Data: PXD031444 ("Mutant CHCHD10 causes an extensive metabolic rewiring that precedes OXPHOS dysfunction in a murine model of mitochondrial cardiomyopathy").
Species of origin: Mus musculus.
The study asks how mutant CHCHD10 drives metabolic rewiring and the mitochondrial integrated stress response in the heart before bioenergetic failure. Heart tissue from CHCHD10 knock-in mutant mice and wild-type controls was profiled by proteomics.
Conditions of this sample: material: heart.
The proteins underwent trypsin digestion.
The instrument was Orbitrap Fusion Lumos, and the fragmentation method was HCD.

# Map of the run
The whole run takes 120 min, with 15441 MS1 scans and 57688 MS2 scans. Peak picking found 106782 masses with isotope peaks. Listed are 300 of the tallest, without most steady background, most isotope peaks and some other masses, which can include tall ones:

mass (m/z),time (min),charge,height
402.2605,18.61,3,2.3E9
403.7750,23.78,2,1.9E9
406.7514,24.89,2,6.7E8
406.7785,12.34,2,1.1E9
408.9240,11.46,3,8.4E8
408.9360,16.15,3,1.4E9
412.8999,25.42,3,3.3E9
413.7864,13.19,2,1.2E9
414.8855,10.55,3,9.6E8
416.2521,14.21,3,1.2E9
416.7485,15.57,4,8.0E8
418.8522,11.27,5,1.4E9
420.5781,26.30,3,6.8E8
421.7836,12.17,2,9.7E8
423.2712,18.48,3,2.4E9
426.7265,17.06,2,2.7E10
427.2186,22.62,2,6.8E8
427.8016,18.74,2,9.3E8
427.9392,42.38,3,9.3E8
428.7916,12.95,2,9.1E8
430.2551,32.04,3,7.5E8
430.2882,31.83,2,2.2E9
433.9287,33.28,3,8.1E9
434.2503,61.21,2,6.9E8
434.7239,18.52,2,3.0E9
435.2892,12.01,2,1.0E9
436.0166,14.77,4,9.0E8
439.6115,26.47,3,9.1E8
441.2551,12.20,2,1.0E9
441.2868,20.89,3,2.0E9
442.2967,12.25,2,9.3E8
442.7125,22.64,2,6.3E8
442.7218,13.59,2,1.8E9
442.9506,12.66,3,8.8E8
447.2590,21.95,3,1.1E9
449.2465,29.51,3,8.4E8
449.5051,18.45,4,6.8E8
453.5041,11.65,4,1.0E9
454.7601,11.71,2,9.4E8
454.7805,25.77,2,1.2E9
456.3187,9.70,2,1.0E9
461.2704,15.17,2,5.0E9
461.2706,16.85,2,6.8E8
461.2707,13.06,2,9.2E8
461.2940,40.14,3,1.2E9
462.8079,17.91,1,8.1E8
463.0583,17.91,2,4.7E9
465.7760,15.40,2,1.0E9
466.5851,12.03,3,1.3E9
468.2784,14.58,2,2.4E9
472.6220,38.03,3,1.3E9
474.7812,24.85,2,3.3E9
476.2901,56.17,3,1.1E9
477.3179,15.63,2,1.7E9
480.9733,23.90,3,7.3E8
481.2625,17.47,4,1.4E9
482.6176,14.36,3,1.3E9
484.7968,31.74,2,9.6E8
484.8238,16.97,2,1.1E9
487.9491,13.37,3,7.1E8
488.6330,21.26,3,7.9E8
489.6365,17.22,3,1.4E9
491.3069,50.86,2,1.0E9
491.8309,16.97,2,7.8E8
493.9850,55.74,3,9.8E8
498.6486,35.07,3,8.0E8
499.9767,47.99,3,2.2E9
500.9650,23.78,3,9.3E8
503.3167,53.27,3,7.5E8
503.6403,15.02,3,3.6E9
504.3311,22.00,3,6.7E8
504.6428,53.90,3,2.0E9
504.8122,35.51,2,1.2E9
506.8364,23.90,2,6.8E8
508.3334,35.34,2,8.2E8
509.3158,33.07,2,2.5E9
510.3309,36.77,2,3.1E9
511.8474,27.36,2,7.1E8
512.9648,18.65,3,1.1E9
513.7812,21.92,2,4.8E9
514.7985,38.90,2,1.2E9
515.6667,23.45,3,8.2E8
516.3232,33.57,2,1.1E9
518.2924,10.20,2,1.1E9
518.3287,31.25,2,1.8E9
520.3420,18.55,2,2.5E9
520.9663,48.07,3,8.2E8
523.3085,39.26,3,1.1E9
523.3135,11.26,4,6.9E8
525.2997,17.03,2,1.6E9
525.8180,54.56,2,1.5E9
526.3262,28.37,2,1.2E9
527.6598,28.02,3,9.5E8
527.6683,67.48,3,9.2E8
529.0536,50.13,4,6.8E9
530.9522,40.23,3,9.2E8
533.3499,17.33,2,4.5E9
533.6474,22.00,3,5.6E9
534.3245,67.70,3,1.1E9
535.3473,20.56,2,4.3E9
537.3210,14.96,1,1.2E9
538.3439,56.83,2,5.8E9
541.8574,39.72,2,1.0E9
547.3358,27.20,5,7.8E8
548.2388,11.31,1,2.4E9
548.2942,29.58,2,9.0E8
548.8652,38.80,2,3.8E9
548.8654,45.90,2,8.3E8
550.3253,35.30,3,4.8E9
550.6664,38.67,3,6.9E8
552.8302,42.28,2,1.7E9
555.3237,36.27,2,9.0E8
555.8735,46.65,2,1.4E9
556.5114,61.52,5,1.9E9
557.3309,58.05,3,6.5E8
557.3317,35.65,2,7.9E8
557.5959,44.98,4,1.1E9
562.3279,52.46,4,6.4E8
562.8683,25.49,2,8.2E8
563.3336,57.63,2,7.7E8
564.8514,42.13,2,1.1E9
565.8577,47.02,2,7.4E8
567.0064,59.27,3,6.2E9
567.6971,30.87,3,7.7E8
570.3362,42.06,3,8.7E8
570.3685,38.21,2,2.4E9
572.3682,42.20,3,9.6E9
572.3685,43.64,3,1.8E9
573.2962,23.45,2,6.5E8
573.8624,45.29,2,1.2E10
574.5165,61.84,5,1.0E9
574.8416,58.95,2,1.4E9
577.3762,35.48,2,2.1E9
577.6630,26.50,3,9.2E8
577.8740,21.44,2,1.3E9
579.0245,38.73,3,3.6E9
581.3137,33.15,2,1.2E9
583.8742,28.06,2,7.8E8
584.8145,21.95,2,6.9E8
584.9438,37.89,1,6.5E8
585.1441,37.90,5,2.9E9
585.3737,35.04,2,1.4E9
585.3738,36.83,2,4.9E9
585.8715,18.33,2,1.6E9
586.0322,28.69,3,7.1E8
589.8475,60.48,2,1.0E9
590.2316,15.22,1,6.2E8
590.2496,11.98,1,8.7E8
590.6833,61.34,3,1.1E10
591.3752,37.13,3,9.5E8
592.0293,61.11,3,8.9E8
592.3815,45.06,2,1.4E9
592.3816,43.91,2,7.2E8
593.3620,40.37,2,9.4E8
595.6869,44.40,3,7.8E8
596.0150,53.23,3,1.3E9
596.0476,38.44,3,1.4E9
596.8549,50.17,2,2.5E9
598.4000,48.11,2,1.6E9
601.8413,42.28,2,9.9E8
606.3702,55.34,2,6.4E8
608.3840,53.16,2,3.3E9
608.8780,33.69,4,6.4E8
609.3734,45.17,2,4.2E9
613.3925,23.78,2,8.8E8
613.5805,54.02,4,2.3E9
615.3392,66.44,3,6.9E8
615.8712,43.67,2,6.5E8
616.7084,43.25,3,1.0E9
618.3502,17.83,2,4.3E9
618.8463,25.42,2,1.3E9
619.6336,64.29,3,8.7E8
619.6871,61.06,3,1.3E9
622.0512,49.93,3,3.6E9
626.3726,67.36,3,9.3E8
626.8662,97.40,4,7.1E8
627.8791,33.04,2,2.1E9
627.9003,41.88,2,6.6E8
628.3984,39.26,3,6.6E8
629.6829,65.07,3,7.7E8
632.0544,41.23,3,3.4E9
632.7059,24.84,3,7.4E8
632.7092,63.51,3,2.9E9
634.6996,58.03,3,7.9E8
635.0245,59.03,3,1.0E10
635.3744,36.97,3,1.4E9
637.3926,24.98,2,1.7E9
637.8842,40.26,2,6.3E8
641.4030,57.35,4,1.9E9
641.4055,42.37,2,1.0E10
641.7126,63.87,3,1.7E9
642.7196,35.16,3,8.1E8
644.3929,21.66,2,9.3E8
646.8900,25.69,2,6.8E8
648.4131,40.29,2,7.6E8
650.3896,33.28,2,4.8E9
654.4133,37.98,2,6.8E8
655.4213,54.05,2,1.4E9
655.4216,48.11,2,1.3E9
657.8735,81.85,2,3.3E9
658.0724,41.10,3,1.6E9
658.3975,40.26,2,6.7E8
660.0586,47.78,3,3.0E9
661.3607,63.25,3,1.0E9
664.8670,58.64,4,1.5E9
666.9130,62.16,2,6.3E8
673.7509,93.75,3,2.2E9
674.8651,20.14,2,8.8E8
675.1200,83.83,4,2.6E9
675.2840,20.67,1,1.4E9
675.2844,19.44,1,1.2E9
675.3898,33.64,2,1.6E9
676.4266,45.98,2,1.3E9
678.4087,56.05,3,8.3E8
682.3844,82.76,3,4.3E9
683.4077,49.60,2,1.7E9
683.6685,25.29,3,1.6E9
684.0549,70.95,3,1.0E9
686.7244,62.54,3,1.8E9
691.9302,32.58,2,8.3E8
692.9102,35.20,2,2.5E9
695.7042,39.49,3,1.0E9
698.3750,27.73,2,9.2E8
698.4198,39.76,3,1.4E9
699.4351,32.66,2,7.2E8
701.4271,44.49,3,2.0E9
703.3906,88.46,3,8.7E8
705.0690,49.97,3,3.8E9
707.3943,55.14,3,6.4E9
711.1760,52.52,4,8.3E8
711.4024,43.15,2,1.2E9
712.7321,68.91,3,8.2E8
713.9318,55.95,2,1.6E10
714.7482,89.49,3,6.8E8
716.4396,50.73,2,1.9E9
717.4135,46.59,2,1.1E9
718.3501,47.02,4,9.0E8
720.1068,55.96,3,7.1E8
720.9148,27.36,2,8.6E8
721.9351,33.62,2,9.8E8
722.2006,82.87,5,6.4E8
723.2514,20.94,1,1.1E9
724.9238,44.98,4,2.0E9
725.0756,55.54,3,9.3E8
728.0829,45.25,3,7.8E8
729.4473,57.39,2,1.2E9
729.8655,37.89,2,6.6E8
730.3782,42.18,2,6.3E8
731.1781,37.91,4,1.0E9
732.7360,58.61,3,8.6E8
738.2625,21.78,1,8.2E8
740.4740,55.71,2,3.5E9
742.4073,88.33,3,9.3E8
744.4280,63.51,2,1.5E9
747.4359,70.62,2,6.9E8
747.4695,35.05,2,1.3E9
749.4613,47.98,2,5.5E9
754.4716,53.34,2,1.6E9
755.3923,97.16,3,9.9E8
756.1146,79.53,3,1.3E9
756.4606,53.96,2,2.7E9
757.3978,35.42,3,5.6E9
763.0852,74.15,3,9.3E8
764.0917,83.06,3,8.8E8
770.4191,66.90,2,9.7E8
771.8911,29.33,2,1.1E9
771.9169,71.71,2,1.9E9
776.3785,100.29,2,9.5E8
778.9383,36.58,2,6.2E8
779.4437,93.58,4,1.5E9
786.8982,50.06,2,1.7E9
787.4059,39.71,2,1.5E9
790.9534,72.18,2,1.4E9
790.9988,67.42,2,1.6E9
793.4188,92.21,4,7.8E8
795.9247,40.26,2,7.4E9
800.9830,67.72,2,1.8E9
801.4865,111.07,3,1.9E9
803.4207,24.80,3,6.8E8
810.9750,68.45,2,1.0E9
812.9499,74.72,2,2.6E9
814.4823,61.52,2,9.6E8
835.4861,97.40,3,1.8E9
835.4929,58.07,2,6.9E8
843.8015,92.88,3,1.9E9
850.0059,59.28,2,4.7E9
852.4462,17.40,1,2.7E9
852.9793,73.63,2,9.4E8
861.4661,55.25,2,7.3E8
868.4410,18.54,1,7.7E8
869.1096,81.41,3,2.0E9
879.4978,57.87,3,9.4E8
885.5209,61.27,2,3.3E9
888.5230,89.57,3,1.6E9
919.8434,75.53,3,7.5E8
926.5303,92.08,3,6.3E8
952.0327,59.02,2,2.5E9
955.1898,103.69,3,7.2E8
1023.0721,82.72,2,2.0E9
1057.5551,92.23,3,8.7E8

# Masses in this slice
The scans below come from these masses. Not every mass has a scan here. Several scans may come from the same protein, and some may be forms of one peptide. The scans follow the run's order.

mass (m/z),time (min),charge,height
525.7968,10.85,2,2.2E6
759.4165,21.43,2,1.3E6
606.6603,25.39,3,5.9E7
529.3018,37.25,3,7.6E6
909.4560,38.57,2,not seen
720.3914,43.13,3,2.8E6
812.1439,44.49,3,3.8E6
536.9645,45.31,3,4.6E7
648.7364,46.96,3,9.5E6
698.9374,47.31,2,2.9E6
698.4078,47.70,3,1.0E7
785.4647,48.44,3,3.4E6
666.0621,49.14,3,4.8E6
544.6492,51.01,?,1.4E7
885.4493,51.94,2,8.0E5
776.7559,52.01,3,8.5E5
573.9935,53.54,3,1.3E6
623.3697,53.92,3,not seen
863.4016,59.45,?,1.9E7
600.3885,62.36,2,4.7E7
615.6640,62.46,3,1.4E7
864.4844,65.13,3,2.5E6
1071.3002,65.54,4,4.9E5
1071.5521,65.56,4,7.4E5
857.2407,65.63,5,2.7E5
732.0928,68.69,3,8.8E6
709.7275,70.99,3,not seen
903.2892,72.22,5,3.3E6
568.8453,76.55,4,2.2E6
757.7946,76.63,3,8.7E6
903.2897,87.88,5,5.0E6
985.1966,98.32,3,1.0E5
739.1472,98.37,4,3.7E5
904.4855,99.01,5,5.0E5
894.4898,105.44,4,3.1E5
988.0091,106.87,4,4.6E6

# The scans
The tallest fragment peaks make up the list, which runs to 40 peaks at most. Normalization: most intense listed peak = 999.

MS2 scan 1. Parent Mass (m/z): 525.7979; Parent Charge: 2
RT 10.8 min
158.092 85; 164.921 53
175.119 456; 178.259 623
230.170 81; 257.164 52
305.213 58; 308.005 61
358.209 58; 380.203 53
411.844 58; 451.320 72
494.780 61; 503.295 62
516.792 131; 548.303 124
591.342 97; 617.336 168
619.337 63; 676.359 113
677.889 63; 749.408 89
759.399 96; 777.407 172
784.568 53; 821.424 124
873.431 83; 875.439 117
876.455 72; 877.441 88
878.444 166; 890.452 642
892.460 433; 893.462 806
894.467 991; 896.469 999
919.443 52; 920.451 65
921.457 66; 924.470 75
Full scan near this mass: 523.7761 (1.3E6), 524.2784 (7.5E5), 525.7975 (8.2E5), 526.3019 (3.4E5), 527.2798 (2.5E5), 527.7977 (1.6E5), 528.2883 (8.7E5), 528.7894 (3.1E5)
Best match: (+304.21)-ENAGTVR (0.99)
Peak labels: {"158.09": "y1-NH3", "175.12": "y1", "257.16": "y2-NH3", "305.21": "cleaved tag", "358.21": "y3-NH3", "503.30": "y5", "516.79": "precursor-H2O++", "548.30": "b2", "591.34": "a3", "617.34": "y6", "619.34": "b3", "676.36": "b4", "749.41": "a5", "759.40": "b5-H2O", "777.41": "b5"}

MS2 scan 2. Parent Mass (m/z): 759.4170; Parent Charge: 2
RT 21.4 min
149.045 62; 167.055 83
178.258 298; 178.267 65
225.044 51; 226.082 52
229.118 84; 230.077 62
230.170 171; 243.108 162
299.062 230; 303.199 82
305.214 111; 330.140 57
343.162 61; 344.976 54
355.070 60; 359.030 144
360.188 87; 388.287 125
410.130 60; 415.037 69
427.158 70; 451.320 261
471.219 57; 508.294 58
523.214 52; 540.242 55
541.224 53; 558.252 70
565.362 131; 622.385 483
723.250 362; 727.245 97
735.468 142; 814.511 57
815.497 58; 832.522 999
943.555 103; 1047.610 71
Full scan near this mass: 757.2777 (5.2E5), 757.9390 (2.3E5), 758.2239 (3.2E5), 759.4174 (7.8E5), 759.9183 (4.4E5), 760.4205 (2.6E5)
Best match: IDNQSQPLGNK(+304.21) (0.99)
Peak labels: {"229.12": "b2", "230.08": "int DN", "243.11": "int NQ", "305.21": "cleaved tag", "330.14": "int NQS", "343.16": "b3", "451.32": "y1", "471.22": "b4", "540.24": "b5-H2O", "541.22": "b5-NH3", "558.25": "b5", "565.36": "y2", "622.39": "y3", "735.47": "y4", "815.50": "y5-NH3", "832.52": "y5", "943.56": "y6-NH3", "1047.61": "y7"}

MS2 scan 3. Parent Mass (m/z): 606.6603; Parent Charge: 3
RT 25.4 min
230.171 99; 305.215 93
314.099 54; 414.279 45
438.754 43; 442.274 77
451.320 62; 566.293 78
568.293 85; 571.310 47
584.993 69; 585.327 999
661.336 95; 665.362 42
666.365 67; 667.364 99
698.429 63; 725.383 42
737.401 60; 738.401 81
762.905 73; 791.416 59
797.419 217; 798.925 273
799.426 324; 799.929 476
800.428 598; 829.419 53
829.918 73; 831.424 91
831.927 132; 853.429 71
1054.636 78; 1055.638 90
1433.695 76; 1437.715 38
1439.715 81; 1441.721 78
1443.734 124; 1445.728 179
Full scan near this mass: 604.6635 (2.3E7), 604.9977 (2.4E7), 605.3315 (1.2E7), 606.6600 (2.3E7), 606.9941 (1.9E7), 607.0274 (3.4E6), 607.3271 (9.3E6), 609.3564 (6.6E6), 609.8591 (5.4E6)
Best match: no reliable match

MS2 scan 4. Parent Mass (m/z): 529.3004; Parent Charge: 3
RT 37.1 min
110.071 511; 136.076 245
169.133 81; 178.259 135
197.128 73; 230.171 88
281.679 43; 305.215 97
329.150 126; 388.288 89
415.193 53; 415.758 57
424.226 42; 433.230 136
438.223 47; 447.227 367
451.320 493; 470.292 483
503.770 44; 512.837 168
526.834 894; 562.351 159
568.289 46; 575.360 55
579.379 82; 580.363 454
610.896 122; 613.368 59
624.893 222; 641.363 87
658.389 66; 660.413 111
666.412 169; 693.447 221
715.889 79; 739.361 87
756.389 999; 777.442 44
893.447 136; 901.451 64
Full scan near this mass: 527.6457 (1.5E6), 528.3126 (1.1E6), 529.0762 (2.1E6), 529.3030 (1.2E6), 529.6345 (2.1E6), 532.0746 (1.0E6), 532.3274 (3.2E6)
Best match: REELLDHLEK(+304.21) (0.99)
Peak labels: {"110.07": "immonium H", "281.68": "y2-H2O++", "305.22": "cleaved tag", "415.19": "b3", "415.76": "y4++", "438.22": "b7-H2O++", "447.23": "b7++", "451.32": "y1", "503.77": "b8++", "562.35": "y2-H2O", "568.29": "b9++", "580.36": "y2", "613.37": "a5", "641.36": "b5", "693.45": "y3", "739.36": "b6-NH3", "756.39": "b6", "893.45": "b7"}

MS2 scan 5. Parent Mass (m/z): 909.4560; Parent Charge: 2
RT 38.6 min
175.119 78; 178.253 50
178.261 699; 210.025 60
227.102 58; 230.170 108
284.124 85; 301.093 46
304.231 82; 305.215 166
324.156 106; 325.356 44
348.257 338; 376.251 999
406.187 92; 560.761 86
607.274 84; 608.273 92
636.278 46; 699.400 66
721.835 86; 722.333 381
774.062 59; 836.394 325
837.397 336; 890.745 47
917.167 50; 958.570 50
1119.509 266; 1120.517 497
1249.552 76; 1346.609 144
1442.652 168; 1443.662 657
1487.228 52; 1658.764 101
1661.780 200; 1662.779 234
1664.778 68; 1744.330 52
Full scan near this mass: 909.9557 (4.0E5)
Best match: (+304.21)-APPEPADSLTEAC(+57.02)R (0.90)
Peak labels: {"175.12": "y1", "284.12": "int PAD", "305.22": "cleaved tag", "324.16": "int PPE", "348.26": "a1", "376.25": "b1", "406.19": "y3", "607.27": "int PPEPAD", "636.28": "y5", "699.40": "b4", "721.84": "y13++", "836.39": "y7", "837.40": "y7 iso1", "1119.51": "y10", "1442.65": "y13"}

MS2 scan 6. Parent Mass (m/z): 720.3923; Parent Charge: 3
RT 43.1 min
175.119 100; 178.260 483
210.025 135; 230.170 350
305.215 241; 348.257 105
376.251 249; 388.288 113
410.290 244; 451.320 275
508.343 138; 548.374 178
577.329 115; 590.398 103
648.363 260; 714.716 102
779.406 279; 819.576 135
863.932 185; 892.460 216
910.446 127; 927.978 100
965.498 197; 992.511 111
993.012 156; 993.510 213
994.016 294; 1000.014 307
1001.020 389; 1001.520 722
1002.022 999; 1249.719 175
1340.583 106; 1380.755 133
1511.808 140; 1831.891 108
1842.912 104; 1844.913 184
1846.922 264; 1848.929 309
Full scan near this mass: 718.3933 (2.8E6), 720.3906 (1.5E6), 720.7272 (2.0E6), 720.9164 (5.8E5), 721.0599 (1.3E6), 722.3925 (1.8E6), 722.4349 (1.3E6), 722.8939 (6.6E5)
Best match: (+304.21)-ASNAMMSNNDLVRK(+304.21) (0.99)
Peak labels: {"305.22": "cleaved tag", "348.26": "a1", "376.25": "b1", "410.29": "y4++", "451.32": "y1", "577.33": "b3", "590.40": "y2-NH3", "648.36": "b4", "714.72": "precursor-NH3+++", "779.41": "b5", "819.58": "y4", "892.46": "y13++", "910.45": "b6", "1249.72": "y8", "1340.58": "b10", "1380.76": "y9", "1511.81": "y10"}

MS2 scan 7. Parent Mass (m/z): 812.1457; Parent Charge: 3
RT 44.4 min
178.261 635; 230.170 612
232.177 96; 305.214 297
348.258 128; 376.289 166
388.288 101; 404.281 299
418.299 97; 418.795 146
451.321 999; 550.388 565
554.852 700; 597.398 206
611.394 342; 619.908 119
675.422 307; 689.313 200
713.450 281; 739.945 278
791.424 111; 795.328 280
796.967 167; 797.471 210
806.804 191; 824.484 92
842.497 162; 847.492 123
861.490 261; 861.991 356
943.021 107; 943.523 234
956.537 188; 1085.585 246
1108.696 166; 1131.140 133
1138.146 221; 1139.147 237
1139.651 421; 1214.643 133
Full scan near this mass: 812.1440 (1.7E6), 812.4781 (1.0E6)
Best match: (+304.21)-VK(+304.21)GTNIQENEYVK(+304.21) (0.99)
Peak labels: {"305.21": "cleaved tag", "376.29": "a1", "404.28": "b1", "418.80": "b2++", "451.32": "y1", "550.39": "y2", "554.85": "b5++", "611.39": "b6++", "675.42": "b7++", "713.45": "y3", "739.95": "b8++", "796.97": "b9++", "797.47": "b9++ iso1", "824.48": "y4-H2O", "842.50": "y4", "861.49": "b10++", "861.99": "b10++ iso1", "943.02": "b11++", "943.52": "b11++ iso1", "956.54": "y5", "1085.59": "y6", "1108.70": "b5"}

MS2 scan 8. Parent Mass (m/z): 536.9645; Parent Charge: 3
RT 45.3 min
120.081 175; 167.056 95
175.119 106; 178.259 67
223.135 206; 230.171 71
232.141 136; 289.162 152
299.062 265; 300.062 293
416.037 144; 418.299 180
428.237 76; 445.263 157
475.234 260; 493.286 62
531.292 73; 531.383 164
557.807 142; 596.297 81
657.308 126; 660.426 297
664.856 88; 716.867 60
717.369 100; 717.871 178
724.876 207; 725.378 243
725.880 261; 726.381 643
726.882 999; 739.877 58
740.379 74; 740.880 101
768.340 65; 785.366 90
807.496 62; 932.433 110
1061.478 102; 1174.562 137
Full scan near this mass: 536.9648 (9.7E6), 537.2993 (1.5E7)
Best match: (+304.21)-LLEFQNDRGGR (0.99)
Peak labels: {"120.08": "immonium F", "175.12": "y1", "223.14": "y4++", "232.14": "y2", "289.16": "y3", "418.30": "b1", "428.24": "y4-NH3", "445.26": "y4", "475.23": "y8++", "531.29": "precursor-NH3+++", "531.38": "b2", "596.30": "y10++", "657.31": "y6-NH3", "660.43": "b3", "785.37": "y7-NH3", "807.50": "b4", "932.43": "y8-NH3", "1061.48": "y9-NH3", "1174.56": "y10-NH3"}

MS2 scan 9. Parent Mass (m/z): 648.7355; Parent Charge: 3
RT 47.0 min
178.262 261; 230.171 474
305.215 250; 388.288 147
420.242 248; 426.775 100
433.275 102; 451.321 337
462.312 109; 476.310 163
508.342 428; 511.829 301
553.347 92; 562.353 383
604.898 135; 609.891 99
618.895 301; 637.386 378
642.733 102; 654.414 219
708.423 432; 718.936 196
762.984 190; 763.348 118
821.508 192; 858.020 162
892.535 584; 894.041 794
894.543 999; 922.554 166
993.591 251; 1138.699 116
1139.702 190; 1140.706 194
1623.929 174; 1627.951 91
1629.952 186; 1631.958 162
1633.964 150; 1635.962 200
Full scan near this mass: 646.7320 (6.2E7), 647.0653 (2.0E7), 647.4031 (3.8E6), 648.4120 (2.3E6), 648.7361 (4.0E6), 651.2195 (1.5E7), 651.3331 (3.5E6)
Best match: (+304.21)-DK(+304.21)VATLAEGK(+304.21) (0.99)
Peak labels: {"305.22": "cleaved tag", "420.24": "b1", "426.78": "b2++", "451.32": "y1", "476.31": "b3++", "508.34": "y2", "511.83": "b4++", "553.35": "b5-H2O++", "562.35": "b5++", "609.89": "b6-H2O++", "618.90": "b6++", "637.39": "y3", "642.73": "precursor-H2O+++", "654.41": "b7++", "708.42": "y4", "718.94": "b8++", "762.98": "y9++", "821.51": "y5", "922.55": "y6", "993.59": "y7"}

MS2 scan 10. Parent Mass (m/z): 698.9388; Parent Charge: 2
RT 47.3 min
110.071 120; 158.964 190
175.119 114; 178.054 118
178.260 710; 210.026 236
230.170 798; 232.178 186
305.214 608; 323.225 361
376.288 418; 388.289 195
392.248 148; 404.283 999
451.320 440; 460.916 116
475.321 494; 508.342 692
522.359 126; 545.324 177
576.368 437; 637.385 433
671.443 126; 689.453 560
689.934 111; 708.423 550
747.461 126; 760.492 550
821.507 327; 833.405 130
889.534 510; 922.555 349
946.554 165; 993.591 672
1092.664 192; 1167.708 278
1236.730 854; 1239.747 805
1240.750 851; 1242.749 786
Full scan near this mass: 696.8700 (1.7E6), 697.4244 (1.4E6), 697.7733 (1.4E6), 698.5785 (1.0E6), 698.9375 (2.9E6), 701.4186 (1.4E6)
Compared with scan 9, the neutral mass is about 547.32 Da lighter. Shared peaks include scan 9's y1, y2, y3, y4, y5, y6 and y7.
Best match: (+304.21)-VATLAEGK(+304.21) (0.99)
Peak labels: {"305.21": "cleaved tag", "376.29": "a1", "404.28": "b1", "451.32": "y1", "475.32": "b2", "508.34": "y2", "576.37": "b3", "637.39": "y3", "671.44": "b4-H2O", "689.45": "b4", "689.93": "precursor-H2O++", "708.42": "y4", "760.49": "b5", "821.51": "y5", "889.53": "b6", "922.56": "y6", "946.55": "b7", "993.59": "y7"}

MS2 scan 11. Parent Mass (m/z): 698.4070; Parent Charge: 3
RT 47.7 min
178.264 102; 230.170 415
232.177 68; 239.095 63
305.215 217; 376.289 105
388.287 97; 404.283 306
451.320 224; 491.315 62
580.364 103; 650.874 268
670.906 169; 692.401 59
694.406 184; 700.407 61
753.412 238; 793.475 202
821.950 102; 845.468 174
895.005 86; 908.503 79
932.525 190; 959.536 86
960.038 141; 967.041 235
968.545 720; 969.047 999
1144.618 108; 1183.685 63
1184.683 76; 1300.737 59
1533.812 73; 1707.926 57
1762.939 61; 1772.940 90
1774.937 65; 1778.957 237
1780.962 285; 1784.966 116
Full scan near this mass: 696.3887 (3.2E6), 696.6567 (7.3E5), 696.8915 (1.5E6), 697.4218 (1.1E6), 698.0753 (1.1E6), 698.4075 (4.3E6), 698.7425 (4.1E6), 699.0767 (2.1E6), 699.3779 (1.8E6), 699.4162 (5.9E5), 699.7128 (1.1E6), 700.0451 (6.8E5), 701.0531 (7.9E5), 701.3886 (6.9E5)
Best match: (+304.21)-VSFDK(+304.21)DVNEK(+304.21) (0.99)
Peak labels: {"305.22": "cleaved tag", "376.29": "a1", "404.28": "b1", "451.32": "y1", "491.32": "b2", "580.36": "y2", "650.87": "b6++", "670.91": "y6++", "692.40": "precursor-H2O+++", "694.41": "y3", "700.41": "b7++", "753.41": "b4", "793.48": "y4", "821.95": "b9++", "845.47": "y9++", "908.50": "y5", "1300.74": "b6"}

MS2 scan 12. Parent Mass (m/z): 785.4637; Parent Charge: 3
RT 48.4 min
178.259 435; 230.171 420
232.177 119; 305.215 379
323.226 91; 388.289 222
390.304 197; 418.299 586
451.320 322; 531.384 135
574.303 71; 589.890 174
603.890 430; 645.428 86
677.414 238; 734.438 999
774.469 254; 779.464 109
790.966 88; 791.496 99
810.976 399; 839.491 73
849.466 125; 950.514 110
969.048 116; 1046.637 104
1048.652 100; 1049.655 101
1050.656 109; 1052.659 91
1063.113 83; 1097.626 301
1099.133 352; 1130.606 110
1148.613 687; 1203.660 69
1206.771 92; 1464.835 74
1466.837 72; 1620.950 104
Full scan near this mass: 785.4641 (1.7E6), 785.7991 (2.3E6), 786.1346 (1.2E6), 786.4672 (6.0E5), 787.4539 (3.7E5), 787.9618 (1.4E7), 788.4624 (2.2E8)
Best match: (+304.21)-ILNEK(+304.21)PTTDGPEK(+304.21) (0.99)
Peak labels: {"305.22": "cleaved tag", "390.30": "a1", "418.30": "b1", "451.32": "y1", "531.38": "b2", "603.89": "b5++", "645.43": "b3", "677.41": "y3", "734.44": "y4", "774.47": "b4", "779.46": "precursor-H2O+++", "790.97": "y9++", "810.98": "b9++", "839.49": "b10++", "849.47": "y5", "950.51": "y6", "969.05": "y12++", "1130.61": "y8-H2O", "1148.61": "y8", "1206.77": "b5", "1620.95": "b9"}

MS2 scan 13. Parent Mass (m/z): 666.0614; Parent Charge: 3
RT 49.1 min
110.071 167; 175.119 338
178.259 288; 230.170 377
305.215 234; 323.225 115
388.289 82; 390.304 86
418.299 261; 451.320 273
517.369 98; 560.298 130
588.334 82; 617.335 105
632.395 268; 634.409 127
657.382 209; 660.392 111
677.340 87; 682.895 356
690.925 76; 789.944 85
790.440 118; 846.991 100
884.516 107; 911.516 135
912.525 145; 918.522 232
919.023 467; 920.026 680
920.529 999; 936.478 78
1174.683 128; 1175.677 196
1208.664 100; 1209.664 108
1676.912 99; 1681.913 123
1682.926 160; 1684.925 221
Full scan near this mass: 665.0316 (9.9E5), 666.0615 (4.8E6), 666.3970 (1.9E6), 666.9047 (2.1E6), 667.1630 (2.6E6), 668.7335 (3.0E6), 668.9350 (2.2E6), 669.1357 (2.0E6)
Best match: (+304.21)-LVDSVK(+304.21)ENAGTVR (0.90)
Peak labels: {"175.12": "y1", "305.22": "cleaved tag", "390.30": "a1", "418.30": "b1", "517.37": "b2", "617.34": "y6", "632.40": "b3", "660.39": "precursor-NH3+++", "682.90": "y10++", "789.94": "y12++", "790.44": "y12++ iso1"}

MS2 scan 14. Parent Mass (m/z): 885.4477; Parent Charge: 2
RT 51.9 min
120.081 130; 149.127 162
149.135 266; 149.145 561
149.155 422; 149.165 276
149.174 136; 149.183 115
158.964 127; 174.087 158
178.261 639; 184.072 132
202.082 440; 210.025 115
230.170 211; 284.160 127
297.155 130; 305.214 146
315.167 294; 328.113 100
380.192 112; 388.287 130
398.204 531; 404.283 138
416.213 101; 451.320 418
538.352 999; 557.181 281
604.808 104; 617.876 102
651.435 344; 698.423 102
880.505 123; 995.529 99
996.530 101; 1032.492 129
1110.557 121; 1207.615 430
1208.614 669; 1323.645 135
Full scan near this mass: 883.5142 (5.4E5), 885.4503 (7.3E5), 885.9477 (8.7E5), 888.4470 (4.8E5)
Best match: NSLTFPDDNDISK(+304.21) (0.99)
Peak labels: {"120.08": "immonium F", "174.09": "a2", "184.07": "b2-H2O", "202.08": "b2", "297.16": "b3-H2O", "305.21": "cleaved tag", "315.17": "b3", "328.11": "int PDD", "398.20": "b4-H2O", "416.21": "b4", "451.32": "y1", "538.35": "y2", "557.18": "int PDDND", "651.44": "y3", "880.51": "y5", "995.53": "y6", "996.53": "y6 iso1", "1110.56": "y7", "1207.62": "y8"}

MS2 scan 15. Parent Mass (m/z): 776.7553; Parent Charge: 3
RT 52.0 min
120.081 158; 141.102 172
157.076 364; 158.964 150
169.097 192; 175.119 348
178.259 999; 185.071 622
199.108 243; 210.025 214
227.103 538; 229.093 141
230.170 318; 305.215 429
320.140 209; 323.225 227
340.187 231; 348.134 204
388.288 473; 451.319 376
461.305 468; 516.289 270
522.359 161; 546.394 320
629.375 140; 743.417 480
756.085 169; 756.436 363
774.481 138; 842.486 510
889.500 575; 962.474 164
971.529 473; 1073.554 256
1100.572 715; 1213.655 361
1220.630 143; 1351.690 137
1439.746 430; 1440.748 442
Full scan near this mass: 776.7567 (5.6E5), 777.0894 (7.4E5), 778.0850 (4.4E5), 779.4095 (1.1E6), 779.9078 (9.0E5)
Best match: IK(+304.21)NNDPELEEVNLNNIR (0.99)
Peak labels: {"175.12": "y1", "305.22": "cleaved tag", "340.19": "int PEL", "516.29": "y4", "546.39": "b2", "629.38": "y5", "743.42": "y6", "774.48": "b4", "842.49": "y7", "889.50": "b5", "971.53": "y8", "1100.57": "y9", "1213.66": "y10", "1439.75": "y12", "1440.75": "y12 iso1"}

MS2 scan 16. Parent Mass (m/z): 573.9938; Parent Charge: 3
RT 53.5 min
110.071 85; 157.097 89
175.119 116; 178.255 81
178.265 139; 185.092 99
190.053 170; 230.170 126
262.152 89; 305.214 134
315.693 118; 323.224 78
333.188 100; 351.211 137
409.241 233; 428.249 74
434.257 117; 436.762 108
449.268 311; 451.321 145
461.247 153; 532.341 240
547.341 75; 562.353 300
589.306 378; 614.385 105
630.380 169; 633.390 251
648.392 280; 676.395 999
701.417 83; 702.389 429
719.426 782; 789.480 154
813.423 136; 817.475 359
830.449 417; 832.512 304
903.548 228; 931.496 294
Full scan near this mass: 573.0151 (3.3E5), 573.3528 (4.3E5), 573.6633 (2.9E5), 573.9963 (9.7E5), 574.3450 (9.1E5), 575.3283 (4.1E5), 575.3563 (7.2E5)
Best match: (+304.21)-GSLNLTQLQQASR (0.99)
Peak labels: {"175.12": "y1", "262.15": "y2", "305.21": "cleaved tag", "333.19": "y3", "428.25": "int SLNL", "449.27": "b2", "461.25": "y4", "562.35": "b3", "589.31": "y5", "676.40": "b4", "702.39": "y6", "789.48": "b5", "813.42": "y7-NH3", "830.45": "y7", "931.50": "y8"}

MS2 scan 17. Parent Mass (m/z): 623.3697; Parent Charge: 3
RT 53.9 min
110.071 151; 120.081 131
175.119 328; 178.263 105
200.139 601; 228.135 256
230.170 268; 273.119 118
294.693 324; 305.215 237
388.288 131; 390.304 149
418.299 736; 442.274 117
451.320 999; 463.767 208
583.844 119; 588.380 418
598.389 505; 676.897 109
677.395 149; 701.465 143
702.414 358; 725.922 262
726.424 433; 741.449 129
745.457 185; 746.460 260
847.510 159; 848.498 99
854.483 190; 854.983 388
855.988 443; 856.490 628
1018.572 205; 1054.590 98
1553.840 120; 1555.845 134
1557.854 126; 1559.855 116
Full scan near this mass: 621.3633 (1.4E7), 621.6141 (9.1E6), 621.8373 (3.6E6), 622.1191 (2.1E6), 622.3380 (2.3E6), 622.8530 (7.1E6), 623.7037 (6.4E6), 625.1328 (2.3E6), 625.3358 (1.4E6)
Best match: (+304.21)-K(+304.21)QWDSVVLER (0.90)
Peak labels: {"175.12": "y1", "305.22": "cleaved tag", "583.84": "b4++", "676.90": "b6++", "677.40": "b6++ iso1", "702.41": "y6", "726.42": "b7++"}

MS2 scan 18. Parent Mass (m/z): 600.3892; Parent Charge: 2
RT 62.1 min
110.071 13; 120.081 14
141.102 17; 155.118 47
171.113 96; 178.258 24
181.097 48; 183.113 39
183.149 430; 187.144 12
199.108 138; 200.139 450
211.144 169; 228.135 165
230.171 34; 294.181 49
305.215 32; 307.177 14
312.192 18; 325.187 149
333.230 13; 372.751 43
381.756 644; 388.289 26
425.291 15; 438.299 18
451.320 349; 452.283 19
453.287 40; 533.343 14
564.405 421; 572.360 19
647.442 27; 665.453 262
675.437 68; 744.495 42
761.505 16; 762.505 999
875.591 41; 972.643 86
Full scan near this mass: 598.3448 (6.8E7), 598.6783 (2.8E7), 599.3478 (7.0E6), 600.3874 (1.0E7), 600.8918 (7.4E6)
Best match: NIPIPTLK(+304.21) (0.99)
Peak labels: {"171.11": "int PT-CO", "181.10": "int PT-H2O", "183.15": "int IP-CO", "199.11": "int PT", "200.14": "a2", "211.14": "int IP", "228.14": "b2", "294.18": "int IPT-H2O", "305.22": "cleaved tag", "307.18": "b3-H2O", "312.19": "int IPT", "325.19": "b3", "372.75": "y4-H2O++", "381.76": "y4++", "438.30": "y5++", "451.32": "y1", "564.41": "y2", "647.44": "y3-H2O", "665.45": "y3", "744.50": "y4-H2O", "762.51": "y4", "875.59": "y5", "972.64": "y6"}

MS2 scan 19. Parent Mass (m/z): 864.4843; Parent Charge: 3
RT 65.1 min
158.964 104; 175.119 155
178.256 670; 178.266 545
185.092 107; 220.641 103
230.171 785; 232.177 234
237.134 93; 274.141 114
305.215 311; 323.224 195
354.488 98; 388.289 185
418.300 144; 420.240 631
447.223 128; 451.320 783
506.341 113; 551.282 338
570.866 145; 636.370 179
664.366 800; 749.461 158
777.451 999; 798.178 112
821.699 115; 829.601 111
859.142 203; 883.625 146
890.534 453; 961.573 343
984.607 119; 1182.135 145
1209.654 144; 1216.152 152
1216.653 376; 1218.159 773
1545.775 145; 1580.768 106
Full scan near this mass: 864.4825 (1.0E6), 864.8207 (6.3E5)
Best match: (+304.21)-DMLLLAC(+57.02)SQDEQK(+304.21)K(+304.21) (0.99)
Peak labels: {"305.22": "cleaved tag", "420.24": "b1", "451.32": "y1", "506.34": "y3++", "551.28": "b2", "570.87": "y4++", "636.37": "a3", "664.37": "b3", "749.46": "a4", "777.45": "b4", "883.63": "y2", "890.53": "b5", "961.57": "b6", "1580.77": "b11"}

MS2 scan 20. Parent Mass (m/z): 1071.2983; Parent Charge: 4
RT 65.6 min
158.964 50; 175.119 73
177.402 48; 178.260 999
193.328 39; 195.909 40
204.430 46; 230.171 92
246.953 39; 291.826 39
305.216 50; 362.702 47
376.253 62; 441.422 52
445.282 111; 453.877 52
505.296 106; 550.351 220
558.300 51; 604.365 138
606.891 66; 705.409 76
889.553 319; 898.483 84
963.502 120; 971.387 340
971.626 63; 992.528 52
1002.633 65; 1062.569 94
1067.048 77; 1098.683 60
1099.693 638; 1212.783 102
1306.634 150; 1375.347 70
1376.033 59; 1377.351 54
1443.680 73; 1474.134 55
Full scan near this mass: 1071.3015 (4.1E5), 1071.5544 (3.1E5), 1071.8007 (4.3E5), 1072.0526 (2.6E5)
Best match: (+304.21)-AEVTEEVEDGK(+304.21)EEDEEEEAENALPIPANK(+304.21)R (0.90)
Peak labels: {"175.12": "y1", "305.22": "cleaved tag", "376.25": "b1", "445.28": "y5++", "505.30": "b2", "550.35": "y7++", "604.37": "b3", "606.89": "y8++", "705.41": "b4", "889.55": "y5", "898.48": "b11++", "963.50": "b6", "1002.63": "y6", "1062.57": "b7", "1067.05": "precursor-NH3++++", "1099.69": "y7", "1212.78": "y8", "1306.63": "b9"}

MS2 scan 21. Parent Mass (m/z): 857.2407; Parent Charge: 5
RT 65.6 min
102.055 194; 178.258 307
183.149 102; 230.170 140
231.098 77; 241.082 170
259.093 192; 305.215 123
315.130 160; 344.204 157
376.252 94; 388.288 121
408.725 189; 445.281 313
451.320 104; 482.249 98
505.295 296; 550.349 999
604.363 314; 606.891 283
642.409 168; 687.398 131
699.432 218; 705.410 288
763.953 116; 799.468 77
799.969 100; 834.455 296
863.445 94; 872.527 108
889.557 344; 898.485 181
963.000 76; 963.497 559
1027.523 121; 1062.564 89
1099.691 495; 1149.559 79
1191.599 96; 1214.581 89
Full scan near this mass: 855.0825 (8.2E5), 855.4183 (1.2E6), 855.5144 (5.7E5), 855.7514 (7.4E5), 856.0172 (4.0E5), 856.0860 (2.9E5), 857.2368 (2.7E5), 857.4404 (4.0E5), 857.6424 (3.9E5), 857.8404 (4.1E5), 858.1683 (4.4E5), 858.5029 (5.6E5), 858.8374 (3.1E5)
Same neutral mass as scan 20, in a different charge state and at about the same time. Shared peaks include scan 20's b6, b7, b11++, y5, y5++, y7, y7++ and y8++.
Best match: (+304.21)-AEVTEEVEDGK(+304.21)EEDEEEEAENALPIPANK(+304.21)R (0.99)
Peak labels: {"102.06": "immonium E", "231.10": "int TE", "241.08": "int EE-H2O", "259.09": "int EE", "305.22": "cleaved tag", "315.13": "int AEN", "376.25": "b1", "445.28": "y5++", "505.30": "b2", "550.35": "y7++", "604.36": "b3", "606.89": "y8++", "642.41": "y9++", "687.40": "b4-H2O", "699.43": "y10++", "705.41": "b4", "763.95": "y11++", "799.47": "y12++", "799.97": "y12++ iso1", "834.46": "b5", "872.53": "y5-NH3", "889.56": "y5", "898.49": "b11++", "963.00": "b12++", "963.50": "b6", "1027.52": "b13++", "1062.56": "b7", "1099.69": "y7", "1149.56": "b15++", "1191.60": "b8"}

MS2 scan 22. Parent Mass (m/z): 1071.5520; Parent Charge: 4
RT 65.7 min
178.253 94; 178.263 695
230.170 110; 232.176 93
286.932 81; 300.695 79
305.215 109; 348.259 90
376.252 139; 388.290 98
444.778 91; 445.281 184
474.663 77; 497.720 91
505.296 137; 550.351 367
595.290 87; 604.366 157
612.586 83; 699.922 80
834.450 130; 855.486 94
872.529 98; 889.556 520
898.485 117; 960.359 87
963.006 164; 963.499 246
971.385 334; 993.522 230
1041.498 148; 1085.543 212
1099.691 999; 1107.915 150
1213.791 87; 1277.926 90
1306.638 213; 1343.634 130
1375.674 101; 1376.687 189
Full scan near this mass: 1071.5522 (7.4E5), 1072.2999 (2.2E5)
Best match: (+304.21)-AEVTEEVEDGK(+304.21)EEDEEEEAENALPIPANK(+304.21)R selected as M+1 (0.75) or (+304.21)-AEVTEEVEDGK(+304.21)EEDEEEEAEN(+0.98)ALPIPANK(+304.21)R (0.15)
Peak labels for the leading candidate: {"305.22": "cleaved tag", "348.26": "a1", "376.25": "b1", "445.28": "y5++", "505.30": "b2", "550.35": "y7++", "604.37": "b3", "834.45": "b5", "855.49": "y13-NH3++", "872.53": "y5-NH3", "889.56": "y5", "898.49": "b11++", "963.01": "b12++", "963.50": "b6", "1099.69": "y7", "1306.64": "b9"}

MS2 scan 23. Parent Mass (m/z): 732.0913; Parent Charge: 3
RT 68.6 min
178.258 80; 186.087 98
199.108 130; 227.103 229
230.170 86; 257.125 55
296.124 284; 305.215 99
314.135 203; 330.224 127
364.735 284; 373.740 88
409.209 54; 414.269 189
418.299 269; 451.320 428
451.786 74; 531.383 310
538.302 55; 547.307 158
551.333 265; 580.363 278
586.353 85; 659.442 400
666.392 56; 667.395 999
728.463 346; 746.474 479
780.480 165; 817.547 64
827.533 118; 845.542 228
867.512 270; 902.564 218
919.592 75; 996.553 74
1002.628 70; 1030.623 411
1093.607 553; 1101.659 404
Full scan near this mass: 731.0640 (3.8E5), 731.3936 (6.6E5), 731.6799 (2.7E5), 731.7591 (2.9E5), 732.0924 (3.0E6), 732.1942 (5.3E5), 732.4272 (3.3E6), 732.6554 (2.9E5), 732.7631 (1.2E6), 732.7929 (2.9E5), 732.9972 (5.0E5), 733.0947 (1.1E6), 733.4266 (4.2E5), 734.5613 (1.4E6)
Best match: (+304.21)-LLQSVGQAPESISEK(+304.21) (0.99)
Peak labels: {"186.09": "int GQ", "199.11": "int PE-CO", "227.10": "int PE", "257.13": "int GQA", "296.12": "int PES-H2O", "305.22": "cleaved tag", "314.14": "int PES", "418.30": "b1", "451.32": "y1", "531.38": "b2", "538.30": "y7-H2O++", "547.31": "y7++", "580.36": "y2", "659.44": "b3", "667.40": "y3", "728.46": "b4-H2O", "746.47": "b4", "780.48": "y4", "817.55": "a5", "827.53": "b5-H2O", "845.54": "b5", "867.51": "y5", "902.56": "b6", "996.55": "y6", "1002.63": "a7", "1030.62": "b7", "1093.61": "y7", "1101.66": "b8"}

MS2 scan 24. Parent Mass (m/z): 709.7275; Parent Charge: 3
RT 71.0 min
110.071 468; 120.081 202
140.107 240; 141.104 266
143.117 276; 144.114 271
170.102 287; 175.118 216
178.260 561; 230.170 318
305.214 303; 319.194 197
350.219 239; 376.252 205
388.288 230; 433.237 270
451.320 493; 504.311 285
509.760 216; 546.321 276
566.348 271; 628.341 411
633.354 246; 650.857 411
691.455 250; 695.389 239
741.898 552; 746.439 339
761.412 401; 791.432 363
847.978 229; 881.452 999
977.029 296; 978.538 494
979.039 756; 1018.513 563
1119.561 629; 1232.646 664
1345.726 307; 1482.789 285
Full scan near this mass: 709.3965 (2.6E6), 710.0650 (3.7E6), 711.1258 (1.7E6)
Best match: unidentified

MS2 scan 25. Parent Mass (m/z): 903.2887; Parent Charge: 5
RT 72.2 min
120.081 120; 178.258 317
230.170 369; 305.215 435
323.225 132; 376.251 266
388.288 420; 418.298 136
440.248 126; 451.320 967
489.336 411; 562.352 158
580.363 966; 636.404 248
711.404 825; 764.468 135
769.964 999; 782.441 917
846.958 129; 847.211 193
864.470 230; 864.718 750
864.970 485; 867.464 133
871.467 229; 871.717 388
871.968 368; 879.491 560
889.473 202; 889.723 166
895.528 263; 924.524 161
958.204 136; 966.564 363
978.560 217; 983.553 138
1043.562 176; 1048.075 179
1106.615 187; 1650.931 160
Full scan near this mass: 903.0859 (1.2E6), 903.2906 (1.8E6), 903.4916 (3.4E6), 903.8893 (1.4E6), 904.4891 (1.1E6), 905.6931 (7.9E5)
Best match: (+304.21)-ALFQDVQK(+304.21)PSQDEWGK(+304.21)TQEAM(+15.99)EAALAMEK(+304.21) (0.99)
Peak labels: {"120.08": "immonium F", "305.22": "cleaved tag", "376.25": "b1", "451.32": "y1", "489.34": "b2", "562.35": "y2-H2O", "580.36": "y2", "636.40": "b3", "711.40": "y3", "764.47": "b4", "769.96": "b8++", "782.44": "y4", "879.49": "b5", "895.53": "y5", "966.56": "y6", "978.56": "b6", "983.55": "b12++", "1043.56": "b19+++", "1048.08": "b13++", "1106.62": "b7"}

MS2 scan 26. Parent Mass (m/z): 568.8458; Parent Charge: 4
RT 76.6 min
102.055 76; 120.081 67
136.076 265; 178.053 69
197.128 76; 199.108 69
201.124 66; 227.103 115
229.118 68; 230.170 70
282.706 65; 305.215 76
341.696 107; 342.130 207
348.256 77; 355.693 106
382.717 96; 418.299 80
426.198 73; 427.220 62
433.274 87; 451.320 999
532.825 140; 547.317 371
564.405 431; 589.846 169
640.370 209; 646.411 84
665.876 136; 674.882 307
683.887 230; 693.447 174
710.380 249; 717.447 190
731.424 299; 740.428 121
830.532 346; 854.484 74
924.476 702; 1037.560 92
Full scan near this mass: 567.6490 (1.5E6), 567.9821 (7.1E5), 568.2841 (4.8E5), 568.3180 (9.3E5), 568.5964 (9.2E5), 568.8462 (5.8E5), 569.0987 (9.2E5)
Best match: (+304.21)-LVEALPHNTSLVELK(+304.21) selected as M+1 (0.99)
Peak labels: {"102.06": "immonium E", "201.12": "int SL", "229.12": "int VE", "282.71": "y2++", "305.22": "cleaved tag", "418.30": "b1", "451.32": "y1", "532.83": "b7++", "564.41": "y2", "589.85": "b8++", "640.37": "b9++", "646.41": "b3", "674.88": "b10-H2O++", "683.89": "b10++", "693.45": "y3", "717.45": "b4", "731.42": "b11-H2O++", "740.43": "b11++", "830.53": "b5", "854.48": "b13++"}

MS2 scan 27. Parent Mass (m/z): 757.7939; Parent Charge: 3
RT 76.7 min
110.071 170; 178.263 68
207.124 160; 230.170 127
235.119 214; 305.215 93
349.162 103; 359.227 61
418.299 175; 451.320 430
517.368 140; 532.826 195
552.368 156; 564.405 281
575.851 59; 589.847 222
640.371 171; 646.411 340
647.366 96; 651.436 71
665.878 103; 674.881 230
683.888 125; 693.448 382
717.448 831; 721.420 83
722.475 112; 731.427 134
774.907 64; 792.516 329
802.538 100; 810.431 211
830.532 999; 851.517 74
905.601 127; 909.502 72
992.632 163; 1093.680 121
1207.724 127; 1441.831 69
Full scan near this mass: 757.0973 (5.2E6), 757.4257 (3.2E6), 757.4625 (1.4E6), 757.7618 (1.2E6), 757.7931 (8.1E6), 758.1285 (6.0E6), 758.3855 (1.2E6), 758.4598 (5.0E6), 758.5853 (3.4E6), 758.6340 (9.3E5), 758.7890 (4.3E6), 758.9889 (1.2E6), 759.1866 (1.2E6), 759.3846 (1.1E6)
Best match: (+304.21)-LVEALPHNTSLVELK(+304.21) (0.99)
Peak labels: {"110.07": "immonium H", "207.12": "int PH-CO", "235.12": "int PH", "305.22": "cleaved tag", "349.16": "int PHN", "418.30": "b1", "451.32": "y1", "517.37": "b2", "532.83": "b7++", "564.41": "y2", "589.85": "b8++", "640.37": "b9++", "646.41": "b3", "674.88": "b10-H2O++", "683.89": "b10++", "693.45": "y3", "717.45": "b4", "721.42": "y10++", "731.43": "b11-H2O++", "792.52": "y4", "802.54": "a5", "830.53": "b5", "905.60": "y5", "992.63": "y6", "1093.68": "y7", "1207.72": "y8", "1441.83": "y10"}
Further peaks fit a co-eluting peptide: (+304.21)-NLDYVATSIHEAVTK(+304.21), charge 3, m/z 757.10; its peaks: y2 552.37, b3 647.37, y3 651.44, y4 722.48, b4 810.43, y5 851.52, b5 909.50

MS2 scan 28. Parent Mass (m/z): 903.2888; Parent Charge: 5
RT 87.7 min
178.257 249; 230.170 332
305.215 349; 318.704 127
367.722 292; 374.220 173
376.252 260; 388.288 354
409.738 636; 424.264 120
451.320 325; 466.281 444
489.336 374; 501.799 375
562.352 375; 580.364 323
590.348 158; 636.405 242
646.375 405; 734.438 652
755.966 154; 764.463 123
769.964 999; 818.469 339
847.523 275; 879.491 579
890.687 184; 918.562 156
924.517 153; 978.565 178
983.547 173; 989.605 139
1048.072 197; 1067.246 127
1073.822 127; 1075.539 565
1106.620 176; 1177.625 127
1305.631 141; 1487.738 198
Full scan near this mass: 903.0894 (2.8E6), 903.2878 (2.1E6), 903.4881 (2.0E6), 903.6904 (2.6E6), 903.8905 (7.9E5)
Same precursor as scan 25, but 15 min later. A modification may sit on another residue here, which would move the fragments between the two sites. Recurring here: that scan's b5, b6, b7, b8++, b12++, b13++, y1 and y2.
Best match: (+304.21)-ALFQDVQK(+304.21)PSQDEWGK(+304.21)TQEAMEAALAM(+15.99)EK(+304.21) (0.60) or (+304.21)-ALFQDVQK(+304.21)PSQDEWGK(+304.21)TQEAM(+15.99)EAALAMEK(+304.21) (0.40)
Peak labels for the leading candidate: {"305.22": "cleaved tag", "376.25": "b1", "451.32": "y1", "489.34": "b2", "562.35": "y2-H2O", "580.36": "y2", "636.41": "b3", "734.44": "y4-CH4SO", "764.46": "b4", "769.96": "b8++", "847.52": "y5-CH4SO", "879.49": "b5", "918.56": "y6-CH4SO", "978.57": "b6", "983.55": "b12++", "1048.07": "b13++", "1067.25": "b20+++", "1106.62": "b7", "1177.63": "b23+++", "1487.74": "y21++"}

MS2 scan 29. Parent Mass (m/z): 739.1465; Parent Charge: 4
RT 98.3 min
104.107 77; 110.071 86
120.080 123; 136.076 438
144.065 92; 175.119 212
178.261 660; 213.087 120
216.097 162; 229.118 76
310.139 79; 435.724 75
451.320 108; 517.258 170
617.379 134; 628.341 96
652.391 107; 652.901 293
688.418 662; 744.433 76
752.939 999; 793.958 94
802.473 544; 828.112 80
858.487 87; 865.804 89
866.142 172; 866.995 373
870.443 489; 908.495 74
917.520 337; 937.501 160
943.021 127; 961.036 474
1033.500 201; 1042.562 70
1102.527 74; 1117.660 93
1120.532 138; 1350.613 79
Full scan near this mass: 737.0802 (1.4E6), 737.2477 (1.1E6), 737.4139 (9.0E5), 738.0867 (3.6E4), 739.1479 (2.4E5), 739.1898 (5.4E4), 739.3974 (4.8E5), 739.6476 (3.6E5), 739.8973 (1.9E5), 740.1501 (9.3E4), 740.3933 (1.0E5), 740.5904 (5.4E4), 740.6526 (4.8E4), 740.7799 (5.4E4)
Best match: (+42.01)-TSQIRQNYSTEVEAAVNRLVNLHLR (0.99)
Peak labels: {"110.07": "immonium H", "136.08": "immonium Y", "144.07": "b1", "175.12": "y1", "213.09": "b2-H2O", "216.10": "int SQ", "229.12": "int EV", "435.72": "b7++", "517.26": "b8++", "617.38": "y10++", "628.34": "b5", "652.39": "y5", "652.90": "y11++", "688.42": "y12++", "744.43": "y13-NH3++", "752.94": "y13++", "793.96": "y14-NH3++", "802.47": "y14++", "828.11": "y21+++", "858.49": "y15-NH3++", "865.80": "y22+++", "866.14": "y22+++ iso1", "867.00": "y15++", "870.44": "b7", "908.50": "y23+++", "917.52": "y16++", "937.50": "y24+++", "961.04": "y17++", "1033.50": "b8", "1042.56": "y18++", "1102.53": "b9-H2O", "1117.66": "y9-NH3", "1120.53": "b9", "1350.61": "b11"}

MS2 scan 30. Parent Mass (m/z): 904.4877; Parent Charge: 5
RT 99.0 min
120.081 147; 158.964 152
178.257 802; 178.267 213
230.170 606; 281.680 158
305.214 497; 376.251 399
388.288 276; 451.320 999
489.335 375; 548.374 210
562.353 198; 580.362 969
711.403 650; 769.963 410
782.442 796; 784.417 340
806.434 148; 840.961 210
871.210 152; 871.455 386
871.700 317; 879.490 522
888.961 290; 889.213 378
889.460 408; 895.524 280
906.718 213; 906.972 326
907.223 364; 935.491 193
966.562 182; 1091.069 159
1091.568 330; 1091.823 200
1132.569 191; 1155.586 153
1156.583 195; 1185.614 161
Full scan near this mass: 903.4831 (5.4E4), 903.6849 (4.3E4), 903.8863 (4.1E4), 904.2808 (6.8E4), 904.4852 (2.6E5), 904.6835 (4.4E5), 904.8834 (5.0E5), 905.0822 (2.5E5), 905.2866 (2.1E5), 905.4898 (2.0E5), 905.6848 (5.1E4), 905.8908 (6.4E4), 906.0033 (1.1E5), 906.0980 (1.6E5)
Best match: (+304.21)-ALFQDVQK(+304.21)PSQDEWGK(+304.21)TQEAMEAALAMEK(+304.21) with a sodium ion in place of a proton (+21.982 Da) (unlocalised) (0.40)
Peak labels: {"120.08": "immonium F", "281.68": "y2-H2O++", "305.21": "cleaved tag", "376.25": "b1", "451.32": "y1", "489.34": "b2", "562.35": "y2-H2O", "580.36": "y2", "711.40": "y3", "769.96": "b8++", "782.44": "y4", "879.49": "b5", "895.52": "y5", "966.56": "y6", "1091.07": "y14++", "1091.57": "y14++ iso1"}

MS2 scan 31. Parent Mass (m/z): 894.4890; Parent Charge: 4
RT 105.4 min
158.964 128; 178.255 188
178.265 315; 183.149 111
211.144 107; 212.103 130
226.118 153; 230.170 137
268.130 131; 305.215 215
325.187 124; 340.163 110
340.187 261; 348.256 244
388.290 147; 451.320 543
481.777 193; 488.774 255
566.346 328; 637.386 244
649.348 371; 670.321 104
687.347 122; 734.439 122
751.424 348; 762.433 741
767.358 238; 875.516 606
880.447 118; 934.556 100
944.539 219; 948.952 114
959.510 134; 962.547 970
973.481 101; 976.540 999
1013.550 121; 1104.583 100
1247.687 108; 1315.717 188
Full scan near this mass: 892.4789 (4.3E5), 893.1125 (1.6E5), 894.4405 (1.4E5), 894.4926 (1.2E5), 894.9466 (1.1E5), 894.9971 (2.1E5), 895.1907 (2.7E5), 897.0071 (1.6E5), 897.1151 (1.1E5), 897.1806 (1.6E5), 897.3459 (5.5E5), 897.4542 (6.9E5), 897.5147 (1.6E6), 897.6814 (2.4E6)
Best match: (+304.21)-ETGGLLSPSTPFGASNLLVNPLEPQNADK(+304.21) (0.90)
Peak labels: {"183.15": "int PL-CO", "211.14": "int PL", "212.10": "int NP", "226.12": "int PQ", "305.22": "cleaved tag", "325.19": "int NPL", "340.16": "int PQN", "340.19": "int PLE", "451.32": "y1", "488.77": "y6++", "566.35": "y2", "637.39": "y3", "649.35": "b4", "734.44": "a5", "751.42": "y4", "762.43": "b5", "875.52": "b6", "934.56": "a7", "944.54": "b7-H2O", "959.51": "y6-NH3", "962.55": "b7", "976.54": "y6", "1247.69": "b10", "1315.72": "y9"}

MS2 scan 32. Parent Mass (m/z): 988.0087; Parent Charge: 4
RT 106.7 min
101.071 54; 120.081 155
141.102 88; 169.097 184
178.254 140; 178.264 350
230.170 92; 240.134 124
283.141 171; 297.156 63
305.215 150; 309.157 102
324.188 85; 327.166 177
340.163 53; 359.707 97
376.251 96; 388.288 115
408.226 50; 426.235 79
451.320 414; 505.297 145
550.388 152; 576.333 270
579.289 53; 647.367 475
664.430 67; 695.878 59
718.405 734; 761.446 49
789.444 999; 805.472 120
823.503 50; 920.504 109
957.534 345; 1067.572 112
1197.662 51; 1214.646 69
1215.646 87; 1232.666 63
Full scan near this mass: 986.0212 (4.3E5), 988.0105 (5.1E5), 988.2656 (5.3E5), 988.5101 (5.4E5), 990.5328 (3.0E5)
Best match: unassigned

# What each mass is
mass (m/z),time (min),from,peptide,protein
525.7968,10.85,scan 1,(+304.21)-ENAGTVR,Pelo
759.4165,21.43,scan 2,IDNQSQPLGNK(+304.21),Tmod1
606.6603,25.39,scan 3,no label,-
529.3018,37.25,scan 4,REELLDHLEK(+304.21),Tmod1
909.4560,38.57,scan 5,(+304.21)-APPEPADSLTEAC(+57.02)R,Hip1
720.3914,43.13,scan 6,(+304.21)-ASNAMMSNNDLVRK(+304.21),Tmod1
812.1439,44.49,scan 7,(+304.21)-VK(+304.21)GTNIQENEYVK(+304.21),Pelo
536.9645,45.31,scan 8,(+304.21)-LLEFQNDRGGR,Ftl1
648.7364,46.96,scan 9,(+304.21)-DK(+304.21)VATLAEGK(+304.21),Arfgap1
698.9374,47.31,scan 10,(+304.21)-VATLAEGK(+304.21),Arfgap1
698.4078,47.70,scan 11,(+304.21)-VSFDK(+304.21)DVNEK(+304.21),Stat1
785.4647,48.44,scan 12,(+304.21)-ILNEK(+304.21)PTTDGPEK(+304.21),Slk
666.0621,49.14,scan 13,(+304.21)-LVDSVK(+304.21)ENAGTVR,Pelo
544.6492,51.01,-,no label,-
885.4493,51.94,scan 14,NSLTFPDDNDISK(+304.21),Rock1
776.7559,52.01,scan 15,IK(+304.21)NNDPELEEVNLNNIR,Tmod1
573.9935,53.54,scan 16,(+304.21)-GSLNLTQLQQASR,Hip1
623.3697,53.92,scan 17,(+304.21)-K(+304.21)QWDSVVLER,Pelo
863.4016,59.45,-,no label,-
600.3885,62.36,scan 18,NIPIPTLK(+304.21),Tmod1 (or a close relative)
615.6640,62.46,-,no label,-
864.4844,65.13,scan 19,(+304.21)-DMLLLAC(+57.02)SQDEQK(+304.21)K(+304.21),Rock1
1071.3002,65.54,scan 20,(+304.21)-AEVTEEVEDGK(+304.21)EEDEEEEAENALPIPANK(+304.21)R,Slk
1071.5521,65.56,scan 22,(+304.21)-AEVTEEVEDGK(+304.21)EEDEEEEAENALPIPANK(+304.21)R selected as M+1 (uncertain),Slk
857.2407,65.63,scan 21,(+304.21)-AEVTEEVEDGK(+304.21)EEDEEEEAENALPIPANK(+304.21)R,Slk
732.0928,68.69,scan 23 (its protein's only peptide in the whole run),(+304.21)-LLQSVGQAPESISEK(+304.21),Nae1 (rests on one peptide)
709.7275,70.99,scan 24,no label,-
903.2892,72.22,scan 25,(+304.21)-ALFQDVQK(+304.21)PSQDEWGK(+304.21)TQEAM(+15.99)EAALAMEK(+304.21),Ftl1
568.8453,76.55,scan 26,(+304.21)-LVEALPHNTSLVELK(+304.21) selected as M+1,Tmod1
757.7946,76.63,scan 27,(+304.21)-LVEALPHNTSLVELK(+304.21),Tmod1
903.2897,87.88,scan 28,(+304.21)-ALFQDVQK(+304.21)PSQDEWGK(+304.21)TQEAMEAALAM(+15.99)EK(+304.21) (site uncertain),Ftl1
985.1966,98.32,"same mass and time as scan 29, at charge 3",(+42.01)-TSQIRQNYSTEVEAAVNRLVNLHLR,Ftl1
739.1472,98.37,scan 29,(+42.01)-TSQIRQNYSTEVEAAVNRLVNLHLR,Ftl1
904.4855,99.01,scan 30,(+304.21)-ALFQDVQK(+304.21)PSQDEWGK(+304.21)TQEAMEAALAMEK(+304.21) with a sodium ion in place of a proton (+21.982 Da) (unlocalised) (only a guess),"Ftl1, if the peptide is right"
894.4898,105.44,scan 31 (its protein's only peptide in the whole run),(+304.21)-ETGGLLSPSTPFGASNLLVNPLEPQNADK(+304.21),Srpk3 (rests on one peptide)
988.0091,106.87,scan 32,no label,-

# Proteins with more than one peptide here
- Scans 1, 7, 13 and 17: 4 peptides of Protein pelota homolog (Pelo, Q80X73). These scans cover residues 83-95, 115-124 and 332-344 of its 385 residues.
- Scans 2, 4, 6, 15, 18, 26 and 27: 6 peptides of Tropomodulin-1 (Tmod1, P49813). These scans cover residues 64-73, 190-214, 272-297 and 328-341 of its 359 residues. 1 of the peptides could also come from a close relative.
- Scans 5 and 16: 2 peptides of Huntingtin-interacting protein 1 (Hip1, Q8VD75). These scans cover residues 705-718 and 920-932 of its 1029 residues.
- Scans 8, 25, 28 and 29: 3 peptides of Ferritin light chain 1 (Ftl1, P29391). These scans cover residues 2-26 and 66-105 of its 183 residues. Scan 30 may belong here too.
- Scans 9 and 10: 2 peptides of ADP-ribosylation factor GTPase-activating protein 1 (Arfgap1, Q9EPJ9). These scans cover residues 113-122 of its 414 residues.
- Scans 12, 20, 21 and 22: 2 peptides of STE20-like serine/threonine-protein kinase (Slk, O54988). These scans cover residues 309-338 and 380-392 of its 1233 residues.
- Scans 14 and 19: 2 peptides of Rho-associated protein kinase 1 (Rock1, P70335). These scans cover residues 295-307 and 1294-1307 of its 1354 residues.